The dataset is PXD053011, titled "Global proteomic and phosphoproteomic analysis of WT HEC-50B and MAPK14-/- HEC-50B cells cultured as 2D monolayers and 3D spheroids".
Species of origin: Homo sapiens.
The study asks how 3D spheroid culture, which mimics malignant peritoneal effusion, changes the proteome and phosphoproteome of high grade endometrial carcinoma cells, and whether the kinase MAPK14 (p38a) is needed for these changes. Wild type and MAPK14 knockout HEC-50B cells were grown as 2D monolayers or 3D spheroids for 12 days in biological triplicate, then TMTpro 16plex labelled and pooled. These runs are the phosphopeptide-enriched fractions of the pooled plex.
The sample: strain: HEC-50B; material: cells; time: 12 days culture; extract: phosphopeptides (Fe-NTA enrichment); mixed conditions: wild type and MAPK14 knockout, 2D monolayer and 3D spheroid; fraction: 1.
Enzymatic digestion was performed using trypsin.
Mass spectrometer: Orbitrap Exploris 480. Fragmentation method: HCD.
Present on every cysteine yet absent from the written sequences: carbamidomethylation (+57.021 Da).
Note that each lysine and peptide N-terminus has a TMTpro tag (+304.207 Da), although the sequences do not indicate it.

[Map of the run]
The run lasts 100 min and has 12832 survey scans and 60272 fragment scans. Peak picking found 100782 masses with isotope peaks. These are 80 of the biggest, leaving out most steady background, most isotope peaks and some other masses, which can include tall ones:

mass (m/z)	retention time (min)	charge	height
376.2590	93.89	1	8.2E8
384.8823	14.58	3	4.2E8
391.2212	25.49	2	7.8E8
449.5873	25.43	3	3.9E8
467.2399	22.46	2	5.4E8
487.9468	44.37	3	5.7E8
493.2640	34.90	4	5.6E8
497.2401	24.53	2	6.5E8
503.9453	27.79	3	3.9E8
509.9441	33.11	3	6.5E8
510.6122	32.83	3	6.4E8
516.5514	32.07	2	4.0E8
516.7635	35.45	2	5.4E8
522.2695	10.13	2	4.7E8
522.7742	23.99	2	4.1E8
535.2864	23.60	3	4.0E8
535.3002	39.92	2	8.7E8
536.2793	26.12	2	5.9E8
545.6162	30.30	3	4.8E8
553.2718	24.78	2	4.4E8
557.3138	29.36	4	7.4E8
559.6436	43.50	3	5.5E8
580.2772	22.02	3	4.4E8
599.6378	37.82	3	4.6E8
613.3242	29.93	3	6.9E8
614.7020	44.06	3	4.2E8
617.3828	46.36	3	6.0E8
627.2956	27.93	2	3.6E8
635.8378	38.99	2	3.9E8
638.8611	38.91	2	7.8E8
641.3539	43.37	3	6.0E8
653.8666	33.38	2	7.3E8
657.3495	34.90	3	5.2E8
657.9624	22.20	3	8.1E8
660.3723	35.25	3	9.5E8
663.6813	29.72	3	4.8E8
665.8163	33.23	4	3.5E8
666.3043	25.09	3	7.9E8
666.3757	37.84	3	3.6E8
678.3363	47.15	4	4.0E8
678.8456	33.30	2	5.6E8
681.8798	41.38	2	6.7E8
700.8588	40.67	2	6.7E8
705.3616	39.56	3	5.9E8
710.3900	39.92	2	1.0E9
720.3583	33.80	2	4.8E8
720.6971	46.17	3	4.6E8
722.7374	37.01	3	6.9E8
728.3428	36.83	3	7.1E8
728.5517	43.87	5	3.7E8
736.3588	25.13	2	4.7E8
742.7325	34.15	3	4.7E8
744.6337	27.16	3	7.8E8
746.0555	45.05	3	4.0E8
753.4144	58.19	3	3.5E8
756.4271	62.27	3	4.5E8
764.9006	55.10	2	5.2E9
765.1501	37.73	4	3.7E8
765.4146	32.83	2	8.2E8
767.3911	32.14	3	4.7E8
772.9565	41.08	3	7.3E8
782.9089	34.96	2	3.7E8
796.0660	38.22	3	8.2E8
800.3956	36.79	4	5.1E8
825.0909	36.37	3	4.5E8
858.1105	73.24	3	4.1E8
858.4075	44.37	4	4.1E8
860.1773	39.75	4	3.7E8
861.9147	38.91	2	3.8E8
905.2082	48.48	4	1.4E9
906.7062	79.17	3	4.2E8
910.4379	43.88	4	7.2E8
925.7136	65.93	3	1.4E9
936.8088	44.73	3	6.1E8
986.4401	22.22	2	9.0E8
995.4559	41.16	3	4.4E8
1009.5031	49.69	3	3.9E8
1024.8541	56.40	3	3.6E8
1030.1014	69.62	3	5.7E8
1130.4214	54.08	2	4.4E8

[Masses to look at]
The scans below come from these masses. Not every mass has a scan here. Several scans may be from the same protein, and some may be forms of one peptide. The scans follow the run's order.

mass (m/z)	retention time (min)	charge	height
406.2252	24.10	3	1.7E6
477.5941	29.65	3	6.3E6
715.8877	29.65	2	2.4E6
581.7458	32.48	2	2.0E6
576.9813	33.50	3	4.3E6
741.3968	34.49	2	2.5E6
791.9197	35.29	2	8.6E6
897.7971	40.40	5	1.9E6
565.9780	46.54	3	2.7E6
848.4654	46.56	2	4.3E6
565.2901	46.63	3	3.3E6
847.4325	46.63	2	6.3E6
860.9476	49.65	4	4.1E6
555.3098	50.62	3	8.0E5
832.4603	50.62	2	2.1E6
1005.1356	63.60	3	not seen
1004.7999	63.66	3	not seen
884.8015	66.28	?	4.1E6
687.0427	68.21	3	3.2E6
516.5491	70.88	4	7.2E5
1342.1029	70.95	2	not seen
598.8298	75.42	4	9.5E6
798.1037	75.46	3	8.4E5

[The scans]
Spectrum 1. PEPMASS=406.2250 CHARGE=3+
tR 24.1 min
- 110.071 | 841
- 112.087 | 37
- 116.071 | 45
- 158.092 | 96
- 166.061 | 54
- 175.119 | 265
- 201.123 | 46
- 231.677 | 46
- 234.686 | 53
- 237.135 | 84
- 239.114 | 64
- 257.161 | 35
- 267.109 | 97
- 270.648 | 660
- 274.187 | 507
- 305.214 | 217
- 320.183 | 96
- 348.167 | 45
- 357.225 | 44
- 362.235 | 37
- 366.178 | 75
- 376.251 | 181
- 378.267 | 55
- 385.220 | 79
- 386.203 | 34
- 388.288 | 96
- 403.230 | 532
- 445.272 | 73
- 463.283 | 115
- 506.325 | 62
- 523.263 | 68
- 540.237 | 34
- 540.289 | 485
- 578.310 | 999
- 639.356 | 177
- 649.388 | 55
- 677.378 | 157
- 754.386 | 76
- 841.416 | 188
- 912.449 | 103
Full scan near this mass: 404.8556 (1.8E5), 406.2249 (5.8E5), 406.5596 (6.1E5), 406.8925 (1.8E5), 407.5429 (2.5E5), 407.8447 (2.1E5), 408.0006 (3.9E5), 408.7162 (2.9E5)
Fragment matches: 578.31 b3; 110.07 imm H; 270.65 y4 2+; 403.23 y3; 274.19 y2; 540.29 y4; 175.12 y1; 305.21 cleaved tag; 841.42 y7; 376.25 b1; 639.36 y5; 677.38 b4; 463.28 b2; 267.11 internal HE; 158.09 y1-NH3; 320.18 y5 2+; 237.14 internal VH; 385.22 y3-H2O; 754.39 y6; 366.18 internal VHE; 445.27 b2-H2O; 523.26 y4-NH3; 239.11 internal HE-CO; 649.39 a4; 348.17 internal VHE-H2O; 112.09 imm R-NH3; 257.16 y2-NH3; 386.20 y3-NH3
Top hit: ASDVHEVR - very high, 99%

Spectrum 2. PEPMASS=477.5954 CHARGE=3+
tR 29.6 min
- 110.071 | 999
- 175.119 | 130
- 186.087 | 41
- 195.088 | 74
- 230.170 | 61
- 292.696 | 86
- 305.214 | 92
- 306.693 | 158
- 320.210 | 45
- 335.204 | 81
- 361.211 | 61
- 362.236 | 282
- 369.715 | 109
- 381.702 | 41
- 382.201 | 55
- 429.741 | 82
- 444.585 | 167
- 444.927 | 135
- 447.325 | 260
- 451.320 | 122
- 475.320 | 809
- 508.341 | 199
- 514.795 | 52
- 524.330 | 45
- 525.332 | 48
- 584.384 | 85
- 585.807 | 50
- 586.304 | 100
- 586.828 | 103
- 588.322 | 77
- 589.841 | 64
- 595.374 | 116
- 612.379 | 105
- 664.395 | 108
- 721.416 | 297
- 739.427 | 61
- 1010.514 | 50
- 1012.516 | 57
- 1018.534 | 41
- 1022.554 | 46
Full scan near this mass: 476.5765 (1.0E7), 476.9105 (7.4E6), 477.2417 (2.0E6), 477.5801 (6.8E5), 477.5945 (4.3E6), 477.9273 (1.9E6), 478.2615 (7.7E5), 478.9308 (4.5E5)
Fragment matches: 110.07 imm H; 475.32 b2; 721.42 y5-H3PO4; 362.24 b1; 447.33 a2; 508.34 y2; 306.69 b3 2+; 451.32 y1; 595.37 y3; 369.72 b5-H3PO4 2+; 664.40 y4-H3PO4; 612.38 b3; 305.21 cleaved tag; 584.38 a3; 429.74 y6-H3PO4 2+; 335.20 b4 2+; 195.09 internal HG; 361.21 y5-H3PO4 2+
Top hit: GLHGS[Phospho]SGK - very high, 98%

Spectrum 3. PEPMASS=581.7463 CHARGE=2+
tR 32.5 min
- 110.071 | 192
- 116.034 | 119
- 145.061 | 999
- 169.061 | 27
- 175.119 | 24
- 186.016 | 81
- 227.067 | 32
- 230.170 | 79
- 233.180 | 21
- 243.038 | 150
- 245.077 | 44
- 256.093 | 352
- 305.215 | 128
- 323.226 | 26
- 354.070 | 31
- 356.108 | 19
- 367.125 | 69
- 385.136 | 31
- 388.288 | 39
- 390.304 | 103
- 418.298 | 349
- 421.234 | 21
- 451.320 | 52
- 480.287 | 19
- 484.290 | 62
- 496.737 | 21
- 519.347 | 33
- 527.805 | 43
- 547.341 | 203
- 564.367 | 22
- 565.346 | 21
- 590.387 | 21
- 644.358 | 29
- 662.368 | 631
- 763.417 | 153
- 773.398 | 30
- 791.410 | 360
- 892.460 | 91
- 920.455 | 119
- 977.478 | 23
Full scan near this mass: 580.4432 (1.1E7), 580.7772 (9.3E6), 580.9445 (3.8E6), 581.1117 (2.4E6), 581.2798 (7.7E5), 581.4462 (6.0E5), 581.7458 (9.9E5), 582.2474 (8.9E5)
Fragment matches: 145.06 y2-H3PO4; 662.37 b3; 791.41 b4; 418.30 b1; 547.34 b2; 763.42 a4; 243.04 y2; 305.22 cleaved tag; 920.46 b5; 390.30 a1; 892.46 a5; 186.02 y1; 245.08 internal ED; 519.35 a2; 227.07 internal ED-H2O; 354.07 y3-H2O; 773.40 b4-H2O; 644.36 b3-H2O; 977.48 b6
Top hit: LEDEEGS[Phospho] - high, 85%; alternatively IEDEEGS[Phospho] - very low, 15%
Leucine and isoleucine cannot be told apart here.

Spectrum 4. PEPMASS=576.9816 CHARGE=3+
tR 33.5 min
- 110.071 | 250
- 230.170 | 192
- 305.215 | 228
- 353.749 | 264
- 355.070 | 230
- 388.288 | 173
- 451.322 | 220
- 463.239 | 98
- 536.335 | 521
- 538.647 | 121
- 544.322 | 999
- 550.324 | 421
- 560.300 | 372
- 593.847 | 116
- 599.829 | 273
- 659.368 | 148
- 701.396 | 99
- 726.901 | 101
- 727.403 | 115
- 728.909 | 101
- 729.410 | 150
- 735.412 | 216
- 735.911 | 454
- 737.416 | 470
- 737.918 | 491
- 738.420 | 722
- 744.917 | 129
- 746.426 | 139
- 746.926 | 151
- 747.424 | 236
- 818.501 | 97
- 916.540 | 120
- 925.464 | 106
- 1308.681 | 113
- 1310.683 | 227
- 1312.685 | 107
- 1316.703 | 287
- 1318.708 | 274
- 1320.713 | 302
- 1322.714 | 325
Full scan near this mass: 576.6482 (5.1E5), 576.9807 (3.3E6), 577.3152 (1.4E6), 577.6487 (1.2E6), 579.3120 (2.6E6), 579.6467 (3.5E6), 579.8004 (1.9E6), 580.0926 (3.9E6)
Fragment matches: 544.32 precursor-H3PO4 3+; 536.34 y6 2+; 560.30 b3-H3PO4; 353.75 y3 2+; 110.07 imm H; 305.22 cleaved tag; 451.32 y1; 659.37 b4-H3PO4; 593.85 y7 2+; 925.46 b6-H3PO4; 463.24 b6-H3PO4 2+; 818.50 y4-NH3
Top hit: AS[Phospho]DVHEVRK - very high, 99%

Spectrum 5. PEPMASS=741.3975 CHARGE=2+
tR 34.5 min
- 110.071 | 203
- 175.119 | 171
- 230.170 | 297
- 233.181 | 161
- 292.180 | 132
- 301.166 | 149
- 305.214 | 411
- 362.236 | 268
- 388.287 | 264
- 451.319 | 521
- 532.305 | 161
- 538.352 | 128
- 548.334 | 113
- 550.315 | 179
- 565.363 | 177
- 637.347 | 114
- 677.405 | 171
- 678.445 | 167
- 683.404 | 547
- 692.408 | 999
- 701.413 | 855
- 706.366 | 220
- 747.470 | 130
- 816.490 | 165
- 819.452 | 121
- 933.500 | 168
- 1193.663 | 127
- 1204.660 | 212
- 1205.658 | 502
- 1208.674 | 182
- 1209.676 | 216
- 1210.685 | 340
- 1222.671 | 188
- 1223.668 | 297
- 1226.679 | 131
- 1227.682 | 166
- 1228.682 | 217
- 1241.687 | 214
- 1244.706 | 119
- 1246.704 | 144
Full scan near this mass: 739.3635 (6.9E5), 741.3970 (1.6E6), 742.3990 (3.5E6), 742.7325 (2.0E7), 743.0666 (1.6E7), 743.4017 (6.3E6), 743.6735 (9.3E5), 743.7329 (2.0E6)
Fragment matches: 692.41 precursor-H3PO4 2+; 451.32 y1; 305.21 cleaved tag; 362.24 b1; 706.37 b5-H3PO4; 550.32 b3; 565.36 y2; 933.50 b7-H3PO4; 678.45 y3; 532.31 b3-H2O; 747.47 y4-H3PO4; 819.45 b6-H3PO4; 637.35 b4; 548.33 y2-NH3
Top hit: GSTSS[Phospho]LNK - very high, 99%

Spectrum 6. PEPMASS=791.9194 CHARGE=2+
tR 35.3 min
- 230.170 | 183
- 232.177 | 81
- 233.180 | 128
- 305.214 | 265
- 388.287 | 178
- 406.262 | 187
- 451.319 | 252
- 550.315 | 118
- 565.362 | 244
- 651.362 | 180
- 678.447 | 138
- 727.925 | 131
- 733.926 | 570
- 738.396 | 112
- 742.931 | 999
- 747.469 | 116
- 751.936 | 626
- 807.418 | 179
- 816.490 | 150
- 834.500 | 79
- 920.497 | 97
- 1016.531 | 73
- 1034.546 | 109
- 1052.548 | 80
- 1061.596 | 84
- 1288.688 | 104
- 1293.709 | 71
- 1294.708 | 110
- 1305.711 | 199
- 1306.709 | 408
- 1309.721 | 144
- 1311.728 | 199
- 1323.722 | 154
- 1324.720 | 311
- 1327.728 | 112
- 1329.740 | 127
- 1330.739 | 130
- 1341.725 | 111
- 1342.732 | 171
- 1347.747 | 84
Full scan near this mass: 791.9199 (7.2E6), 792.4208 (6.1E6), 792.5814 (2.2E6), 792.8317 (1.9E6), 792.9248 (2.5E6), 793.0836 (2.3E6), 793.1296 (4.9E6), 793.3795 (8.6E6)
Relative to scan 5, this peptide measures about 101.04 Da heavier. Recurring here: that scan's y1, y2 and y3. Moved by the same mass: that scan's b3 to 651.36 (b4 here), b4 to 738.40 (b5 here).
Fragment matches: 742.93 precursor-H3PO4 2+; 305.21 cleaved tag; 451.32 y1; 565.36 y2; 406.26 b1; 651.36 b4; 807.42 b6-H3PO4; 678.45 y3; 550.32 b3; 747.47 y4-H3PO4; 738.40 b5; 1034.55 b8-H3PO4; 920.50 b7-H3PO4; 834.50 y5-H3PO4
Top hit: TGSTSS[Phospho]LNK - very high, 98%

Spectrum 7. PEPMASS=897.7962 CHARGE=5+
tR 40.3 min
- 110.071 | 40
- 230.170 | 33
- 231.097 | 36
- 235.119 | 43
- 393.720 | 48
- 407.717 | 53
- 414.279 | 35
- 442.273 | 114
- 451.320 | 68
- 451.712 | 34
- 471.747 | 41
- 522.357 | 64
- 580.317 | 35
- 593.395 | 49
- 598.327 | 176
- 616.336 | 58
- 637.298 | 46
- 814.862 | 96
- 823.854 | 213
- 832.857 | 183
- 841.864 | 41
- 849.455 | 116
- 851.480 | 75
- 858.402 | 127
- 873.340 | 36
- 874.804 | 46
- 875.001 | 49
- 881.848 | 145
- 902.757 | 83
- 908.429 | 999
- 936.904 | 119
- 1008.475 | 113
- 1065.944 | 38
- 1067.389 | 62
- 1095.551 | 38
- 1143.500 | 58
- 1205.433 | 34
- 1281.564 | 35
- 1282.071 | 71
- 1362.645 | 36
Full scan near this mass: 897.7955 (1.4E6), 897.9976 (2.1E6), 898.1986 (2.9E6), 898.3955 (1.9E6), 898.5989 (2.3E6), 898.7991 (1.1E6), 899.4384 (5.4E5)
Fragment matches: 908.43 y21 3+; 832.86 b12-H3PO4 2+; 598.33 b3-H2O; 881.85 b12 2+; 858.40 y12 2+; 442.27 b1; 851.48 y5; 451.32 y1; 522.36 y2; 616.34 b3; 593.40 y3; 235.12 internal PH; 110.07 imm H; 1095.55 y7; 873.34 b12-NH3 2+; 414.28 a1
Top hit: HSSPHQS[Phospho]EDEEDPRNGPLEEDGERYDEDEEAAK - low, 55%; alternatively HSS[Phospho]PHQSEDEEDPRNGPLEEDGERYDEDEEAAK - very low, 25%; alternatively HS[Phospho]SPHQSEDEEDPRNGPLEEDGERYDEDEEAAK - very low, 5%
Positional isomers that this scan does not fully resolve.

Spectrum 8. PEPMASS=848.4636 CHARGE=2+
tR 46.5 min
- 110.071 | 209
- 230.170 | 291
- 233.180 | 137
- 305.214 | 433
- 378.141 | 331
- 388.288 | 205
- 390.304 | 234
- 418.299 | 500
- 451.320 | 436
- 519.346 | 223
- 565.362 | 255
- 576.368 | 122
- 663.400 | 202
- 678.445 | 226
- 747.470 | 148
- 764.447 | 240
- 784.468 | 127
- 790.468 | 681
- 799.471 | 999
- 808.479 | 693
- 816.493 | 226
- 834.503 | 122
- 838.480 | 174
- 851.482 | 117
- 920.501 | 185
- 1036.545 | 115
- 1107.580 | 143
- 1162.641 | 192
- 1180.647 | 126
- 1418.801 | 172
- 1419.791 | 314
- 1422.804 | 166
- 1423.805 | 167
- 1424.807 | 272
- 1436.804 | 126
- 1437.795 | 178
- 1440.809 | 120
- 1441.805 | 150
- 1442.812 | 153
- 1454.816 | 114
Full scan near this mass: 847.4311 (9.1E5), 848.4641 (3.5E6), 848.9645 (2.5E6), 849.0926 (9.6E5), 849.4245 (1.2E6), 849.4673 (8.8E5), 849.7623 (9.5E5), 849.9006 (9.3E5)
Against scan 6, this peptide measures about 113.09 Da heavier. Recurring here: that scan's y1, y2 and y3. Shifted by that mass: scan 6's b1 to 519.35 (b2 here), b3 to 663.40 (b4 here), b4 to 764.45 (b5 here), b5 to 851.48 (b6 here).
Fragment matches: 799.47 precursor-H3PO4 2+; 418.30 b1; 451.32 y1; 305.21 cleaved tag; 565.36 y2; 764.45 b5; 390.30 a1; 678.45 y3; 519.35 b2; 663.40 b4; 920.50 b7-H3PO4; 747.47 y4-H3PO4; 1180.65 y9-H3PO4; 576.37 b3; 834.50 y5-H3PO4; 851.48 b6
Top hit: LTGSTSS[Phospho]LNK - very high, 99%

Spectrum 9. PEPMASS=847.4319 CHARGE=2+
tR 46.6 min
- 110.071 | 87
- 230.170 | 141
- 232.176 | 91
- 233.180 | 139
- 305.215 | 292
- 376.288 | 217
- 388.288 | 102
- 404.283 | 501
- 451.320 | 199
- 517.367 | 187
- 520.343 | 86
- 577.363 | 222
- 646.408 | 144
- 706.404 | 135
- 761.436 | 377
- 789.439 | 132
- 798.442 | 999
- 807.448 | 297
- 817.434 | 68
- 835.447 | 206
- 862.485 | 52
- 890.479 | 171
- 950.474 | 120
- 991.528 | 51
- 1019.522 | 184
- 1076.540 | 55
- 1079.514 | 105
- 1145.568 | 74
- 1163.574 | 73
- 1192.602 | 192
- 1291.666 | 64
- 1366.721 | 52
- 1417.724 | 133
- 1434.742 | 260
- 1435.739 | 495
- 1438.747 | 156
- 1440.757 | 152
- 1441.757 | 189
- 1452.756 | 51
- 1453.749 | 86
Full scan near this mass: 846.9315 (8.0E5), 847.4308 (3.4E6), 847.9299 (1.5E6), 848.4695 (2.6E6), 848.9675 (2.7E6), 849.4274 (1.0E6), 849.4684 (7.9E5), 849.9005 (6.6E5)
Fragment matches: 798.44 precursor-H3PO4 2+; 404.28 b1; 761.44 b4; 305.22 cleaved tag; 577.36 y3-H3PO4; 376.29 a1; 835.45 y5-H3PO4; 451.32 y1; 1192.60 y8-H3PO4; 517.37 b2; 1019.52 b6; 890.48 b5; 646.41 b3; 706.40 y4-H3PO4; 950.47 y6-H3PO4; 1079.51 y7-H3PO4; 520.34 y2-H3PO4; 1145.57 b8-H3PO4; 1076.54 b7; 862.49 a5; 991.53 a6
Top hit: VLEDEEGS[Phospho]K - very high, 99%

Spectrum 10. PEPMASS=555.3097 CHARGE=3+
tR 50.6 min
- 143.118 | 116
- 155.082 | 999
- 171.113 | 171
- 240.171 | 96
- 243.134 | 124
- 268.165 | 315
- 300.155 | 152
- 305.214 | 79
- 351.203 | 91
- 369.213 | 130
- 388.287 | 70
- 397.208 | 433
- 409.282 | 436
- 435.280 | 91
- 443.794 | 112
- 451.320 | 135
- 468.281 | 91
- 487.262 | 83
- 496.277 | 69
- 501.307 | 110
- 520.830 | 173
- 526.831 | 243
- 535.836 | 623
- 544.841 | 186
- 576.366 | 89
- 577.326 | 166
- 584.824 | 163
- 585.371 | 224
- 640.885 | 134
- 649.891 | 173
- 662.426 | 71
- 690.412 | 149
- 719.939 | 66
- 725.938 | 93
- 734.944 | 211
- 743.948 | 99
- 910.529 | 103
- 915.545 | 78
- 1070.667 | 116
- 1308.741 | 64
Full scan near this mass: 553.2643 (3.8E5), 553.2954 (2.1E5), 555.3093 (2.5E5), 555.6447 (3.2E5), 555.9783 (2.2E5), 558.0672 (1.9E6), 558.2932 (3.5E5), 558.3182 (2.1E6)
Fragment matches: 577.33 b3; 690.41 b4; 351.20 y7 2+; 487.26 y5; 305.21 cleaved tag
Top hit: NTGIICTIGPASR - high, 90%

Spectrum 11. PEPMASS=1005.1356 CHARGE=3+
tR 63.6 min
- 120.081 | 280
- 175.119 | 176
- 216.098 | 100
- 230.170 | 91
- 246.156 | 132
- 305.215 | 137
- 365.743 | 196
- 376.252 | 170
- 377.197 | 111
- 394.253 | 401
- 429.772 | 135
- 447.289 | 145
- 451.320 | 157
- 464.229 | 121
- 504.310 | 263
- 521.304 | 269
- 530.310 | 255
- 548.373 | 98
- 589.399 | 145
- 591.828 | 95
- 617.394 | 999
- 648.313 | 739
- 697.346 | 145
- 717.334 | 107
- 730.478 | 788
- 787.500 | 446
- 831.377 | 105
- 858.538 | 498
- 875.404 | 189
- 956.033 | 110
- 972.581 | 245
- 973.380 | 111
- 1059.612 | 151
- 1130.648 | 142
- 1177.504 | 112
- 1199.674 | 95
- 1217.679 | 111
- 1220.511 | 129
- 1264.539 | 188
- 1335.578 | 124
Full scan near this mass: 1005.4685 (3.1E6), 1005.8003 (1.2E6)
Fragment matches: 617.39 b4; 730.48 b5; 648.31 y6; 858.54 b7; 787.50 b6; 120.08 imm F; 504.31 b3; 972.58 b8; 875.40 y9-H3PO4; 1264.54 y13-H3PO4; 175.12 y1; 376.25 b1; 1059.61 b9; 447.29 b2; 589.40 a4; 1130.65 b10; 305.22 cleaved tag; 246.16 y2; 1335.58 y14-H3PO4; 464.23 y4; 1177.50 y12-H3PO4; 377.20 y3; 973.38 y9; 1217.68 b11; 717.33 y7-H3PO4; 216.10 internal SQ; 1199.67 b11-H2O
Top hit: AAGLLGANSASFSQASGNMGTS[Phospho]PSSMAR with an M+1 precursor - very high, 98%

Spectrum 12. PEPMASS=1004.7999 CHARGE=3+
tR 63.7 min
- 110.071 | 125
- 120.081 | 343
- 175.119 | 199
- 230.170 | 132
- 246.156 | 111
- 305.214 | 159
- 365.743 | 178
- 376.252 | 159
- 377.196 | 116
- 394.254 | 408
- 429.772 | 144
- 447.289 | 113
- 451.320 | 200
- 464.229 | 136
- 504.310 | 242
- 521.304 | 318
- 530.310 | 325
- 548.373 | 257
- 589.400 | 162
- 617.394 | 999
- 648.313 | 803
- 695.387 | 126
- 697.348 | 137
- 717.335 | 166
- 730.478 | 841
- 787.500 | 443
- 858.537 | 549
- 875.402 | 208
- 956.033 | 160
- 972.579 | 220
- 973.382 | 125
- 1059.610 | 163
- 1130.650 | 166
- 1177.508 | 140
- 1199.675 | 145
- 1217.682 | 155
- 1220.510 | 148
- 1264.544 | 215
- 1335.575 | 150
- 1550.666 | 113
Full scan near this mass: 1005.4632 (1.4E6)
Fragment matches: 617.39 b4; 730.48 b5; 648.31 y6; 858.54 b7; 787.50 b6; 120.08 imm F; 504.31 b3; 972.58 b8; 1264.54 y13-H3PO4; 875.40 y9-H3PO4; 175.12 y1; 1130.65 b10; 717.34 y7-H3PO4; 1059.61 b9; 589.40 a4; 376.25 b1; 305.21 cleaved tag; 1217.68 b11; 1335.58 y14-H3PO4; 1199.68 b11-H2O; 1177.51 y12-H3PO4; 464.23 y4; 973.38 y9; 377.20 y3; 1550.67 y16-H3PO4; 447.29 b2; 246.16 y2
Top hit: AAGLLGANSASFSQASGNMGTS[Phospho]PSSMAR - very high, 98%

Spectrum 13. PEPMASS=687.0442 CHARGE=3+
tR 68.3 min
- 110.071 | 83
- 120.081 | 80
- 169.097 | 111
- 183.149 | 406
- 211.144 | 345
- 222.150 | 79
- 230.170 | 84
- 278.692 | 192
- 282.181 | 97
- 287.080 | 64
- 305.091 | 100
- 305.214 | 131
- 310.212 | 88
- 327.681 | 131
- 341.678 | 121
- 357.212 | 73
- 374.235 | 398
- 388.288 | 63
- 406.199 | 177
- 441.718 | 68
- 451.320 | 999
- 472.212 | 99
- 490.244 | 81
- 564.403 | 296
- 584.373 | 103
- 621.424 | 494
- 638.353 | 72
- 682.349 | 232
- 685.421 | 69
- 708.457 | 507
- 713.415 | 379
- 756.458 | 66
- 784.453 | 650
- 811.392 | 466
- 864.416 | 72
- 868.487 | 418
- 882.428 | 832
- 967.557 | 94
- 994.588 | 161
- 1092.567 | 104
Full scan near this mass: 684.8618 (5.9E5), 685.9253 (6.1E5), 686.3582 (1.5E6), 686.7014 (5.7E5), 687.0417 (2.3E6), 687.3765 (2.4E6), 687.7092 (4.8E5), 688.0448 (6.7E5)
Fragment matches: 451.32 y1; 882.43 b5; 784.45 b5-H3PO4; 708.46 y4; 621.42 y3; 811.39 b4; 868.49 y5; 183.15 internal PL-CO; 713.42 b4-H3PO4; 211.14 internal PL; 564.40 y2; 682.35 b3; 994.59 b7-H3PO4; 305.21 cleaved tag; 169.10 internal AP; 1092.57 b7; 584.37 b3-H3PO4; 305.09 internal CSG; 472.21 b1; 282.18 internal APL; 967.56 y6; 310.21 internal PLV; 864.42 b5-H2O; 287.08 internal CSG-H2O
Top hit: S[Phospho]PLEAPLVCSGLK - very high, 99%

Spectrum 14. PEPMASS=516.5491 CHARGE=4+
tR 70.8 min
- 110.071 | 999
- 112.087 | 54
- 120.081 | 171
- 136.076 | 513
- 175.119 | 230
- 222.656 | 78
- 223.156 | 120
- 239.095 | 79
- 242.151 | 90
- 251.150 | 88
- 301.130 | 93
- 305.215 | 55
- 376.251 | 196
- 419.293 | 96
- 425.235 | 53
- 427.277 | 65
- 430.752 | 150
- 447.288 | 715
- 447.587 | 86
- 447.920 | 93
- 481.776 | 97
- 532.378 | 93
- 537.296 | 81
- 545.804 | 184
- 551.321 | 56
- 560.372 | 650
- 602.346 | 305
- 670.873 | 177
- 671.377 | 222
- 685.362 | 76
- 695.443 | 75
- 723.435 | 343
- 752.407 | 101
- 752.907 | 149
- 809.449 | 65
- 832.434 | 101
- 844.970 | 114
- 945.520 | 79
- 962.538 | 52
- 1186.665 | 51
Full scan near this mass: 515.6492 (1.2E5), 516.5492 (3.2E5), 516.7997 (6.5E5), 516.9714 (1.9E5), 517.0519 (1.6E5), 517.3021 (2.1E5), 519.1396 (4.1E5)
Fragment matches: 110.07 imm H; 447.29 b2; 560.37 b3; 136.08 imm Y; 723.44 b4; 602.35 y9 2+; 175.12 y1; 671.38 y10 2+ isotope; 376.25 b1; 545.80 y8 2+; 670.87 y10 2+; 120.08 imm F; 430.75 b5 2+; 752.91 y11 2+ isotope; 223.16 internal HL-CO; 832.43 y6-NH3; 752.41 y11 2+; 481.78 y7 2+; 419.29 a2; 532.38 a3; 301.13 internal YH; 447.92 y10 3+ isotope; 242.15 internal LQ; 251.15 internal HL; 447.59 y10 3+; 537.30 y8-NH3 2+; 945.52 y7-NH3; 222.66 y3 2+; 685.36 y5-NH3; 695.44 a4; 427.28 y3-NH3; 551.32 b7 2+; 305.22 cleaved tag; 112.09 imm R-NH3; 425.24 y6 2+; 962.54 y7; 1186.67 y9-NH3
Top hit: AAIYHLQLFEELRR - very high, 99%

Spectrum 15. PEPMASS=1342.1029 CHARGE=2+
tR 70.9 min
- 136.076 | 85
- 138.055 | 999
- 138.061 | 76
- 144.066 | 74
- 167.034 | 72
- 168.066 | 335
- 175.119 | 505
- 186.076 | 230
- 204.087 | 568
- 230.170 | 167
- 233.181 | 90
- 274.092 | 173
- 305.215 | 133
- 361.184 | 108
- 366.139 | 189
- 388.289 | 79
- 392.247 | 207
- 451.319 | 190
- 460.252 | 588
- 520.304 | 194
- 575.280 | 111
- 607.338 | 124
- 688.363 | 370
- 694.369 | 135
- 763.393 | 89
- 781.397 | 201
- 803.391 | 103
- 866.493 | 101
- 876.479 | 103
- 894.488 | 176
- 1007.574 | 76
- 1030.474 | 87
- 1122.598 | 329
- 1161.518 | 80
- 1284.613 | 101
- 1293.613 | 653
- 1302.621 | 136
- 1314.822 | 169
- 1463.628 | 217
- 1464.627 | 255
Fragment matches: 460.25 y4; 175.12 y1; 688.36 y6; 1122.60 b8; 1464.63 y14-H3PO4 isotope; 1463.63 y14-H3PO4; 392.25 b1; 781.40 b5; 520.30 b2; 894.49 b6; 694.37 b4; 305.22 cleaved tag; 607.34 b3; 575.28 y5; 361.18 y3; 876.48 b6-H2O; 803.39 y7; 866.49 a6; 763.39 b5-H2O; 1030.47 y10-H3PO4; 1161.52 y11-H3PO4; 1007.57 b7
Top hit: SQSSSLLDMGNMSAS[Phospho]DLDVADR - low, 55%; alternatively SQSSSLLDMGNMS[Phospho]ASDLDVADR - low, 40%
Positional isomers that this scan does not fully resolve.

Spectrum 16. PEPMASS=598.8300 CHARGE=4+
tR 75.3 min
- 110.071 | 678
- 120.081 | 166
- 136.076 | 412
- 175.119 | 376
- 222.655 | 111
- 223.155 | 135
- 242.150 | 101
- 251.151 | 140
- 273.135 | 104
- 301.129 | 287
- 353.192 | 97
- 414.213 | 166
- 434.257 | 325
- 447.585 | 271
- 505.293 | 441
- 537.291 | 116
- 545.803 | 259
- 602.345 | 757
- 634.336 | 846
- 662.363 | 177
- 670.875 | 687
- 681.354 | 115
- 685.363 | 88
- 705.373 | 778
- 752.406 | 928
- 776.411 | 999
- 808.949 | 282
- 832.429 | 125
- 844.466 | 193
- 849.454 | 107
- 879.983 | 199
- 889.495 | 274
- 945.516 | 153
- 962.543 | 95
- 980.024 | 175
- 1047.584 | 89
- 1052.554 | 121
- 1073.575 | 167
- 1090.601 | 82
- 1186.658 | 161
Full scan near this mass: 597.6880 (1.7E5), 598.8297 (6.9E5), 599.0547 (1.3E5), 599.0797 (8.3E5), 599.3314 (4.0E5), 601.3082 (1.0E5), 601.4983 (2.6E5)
Compared with scan 14, the neutral mass is about 329.12 Da heavier. Shared peaks include that scan's y1, y3 2+, y7, y8 2+, y9 2+, y10 2+, y10 3+ and y11 2+. Shifted by that mass: scan 14's b1 to 705.37 (b4 here), b2 to 776.41 (b5 here), b3 to 889.50 (b6 here), b4 to 1052.55 (b7 here).
Fragment matches: 776.41 b5; 752.41 y11 2+; 634.34 b3; 705.37 b4; 602.35 y9 2+; 670.88 y10 2+; 110.07 imm H; 505.29 b2; 136.08 imm Y; 175.12 y1; 434.26 b1; 301.13 internal YH; 808.95 y12 2+; 889.50 b6; 447.59 y10 3+; 545.80 y8 2+; 879.98 y14 2+; 844.47 y13 2+; 662.36 y10-NH3 2+; 980.02 y16 2+; 1073.58 y8-NH3; 414.21 internal IYH; 120.08 imm F; 1186.66 y9-NH3; 945.52 y7-NH3; 251.15 internal HL; 223.16 internal HL-CO; 832.43 y6-NH3; 1052.55 b7; 537.29 y8-NH3 2+; 222.66 y3 2+; 849.45 y6; 273.14 internal YH-CO; 242.15 internal LQ; 962.54 y7; 685.36 y5-NH3; 1090.60 y8
Top hit: EAEAAIYHLQLFEELRR - very high, 99%

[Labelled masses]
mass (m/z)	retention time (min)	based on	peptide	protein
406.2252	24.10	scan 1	ASDVHEVR	PKM
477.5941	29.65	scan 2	GLHGS[Phospho]SGK	a variant or close relative of EXOC1
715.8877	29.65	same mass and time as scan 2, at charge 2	GLHGS[Phospho]SGK	a variant or close relative of EXOC1
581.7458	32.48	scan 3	LEDEEGS[Phospho]	EXOSC7 (or a close relative)
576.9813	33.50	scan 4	AS[Phospho]DVHEVRK	PKM
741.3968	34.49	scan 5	GSTSS[Phospho]LNK	EXOC1
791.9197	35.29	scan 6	TGSTSS[Phospho]LNK	EXOC1
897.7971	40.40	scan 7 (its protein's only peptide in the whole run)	HSSPHQS[Phospho]EDEEDPRNGPLEEDGERYDEDEEAAK (site uncertain)	GYS1 (rests on one peptide)
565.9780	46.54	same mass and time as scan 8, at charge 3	LTGSTSS[Phospho]LNK	EXOC1
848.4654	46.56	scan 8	LTGSTSS[Phospho]LNK	EXOC1
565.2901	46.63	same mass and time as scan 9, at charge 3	VLEDEEGS[Phospho]K	EXOSC7
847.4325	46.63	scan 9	VLEDEEGS[Phospho]K	EXOSC7
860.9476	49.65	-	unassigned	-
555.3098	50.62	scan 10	NTGIICTIGPASR	PKM
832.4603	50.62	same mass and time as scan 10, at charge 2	NTGIICTIGPASR	PKM
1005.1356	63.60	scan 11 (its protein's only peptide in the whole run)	AAGLLGANSASFSQASGNMGTS[Phospho]PSSMAR with an M+1 precursor	DERPC (rests on one peptide)
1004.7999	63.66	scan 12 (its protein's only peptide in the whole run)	AAGLLGANSASFSQASGNMGTS[Phospho]PSSMAR	DERPC (rests on one peptide)
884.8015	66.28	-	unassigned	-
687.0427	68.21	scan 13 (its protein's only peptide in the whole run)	S[Phospho]PLEAPLVCSGLK	SENP5 (rests on one peptide)
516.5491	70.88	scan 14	AAIYHLQLFEELRR	PKM
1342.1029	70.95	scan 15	SQSSSLLDMGNMSAS[Phospho]DLDVADR (site uncertain)	EXOC1
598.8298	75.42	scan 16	EAEAAIYHLQLFEELRR	PKM
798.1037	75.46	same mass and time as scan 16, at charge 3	EAEAAIYHLQLFEELRR	PKM

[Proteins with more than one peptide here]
- Scans 1, 4, 10, 14 and 16: 5 peptides of Pyruvate kinase PKM (PKM, P14618). These scans cover residues 44-56, 248-256 and 384-400 of its 531 residues.
- Scans 2, 5, 6, 8 and 15: 5 peptides of Exocyst complex component 1 (EXOC1, Q9NV70) or of its close relatives.
- Scans 3 and 9: 2 peptides of Exosome complex component RRP42 (EXOSC7, Q15024). These scans cover residues 170-178 of its 291 residues. 1 of the peptides could also come from a close relative.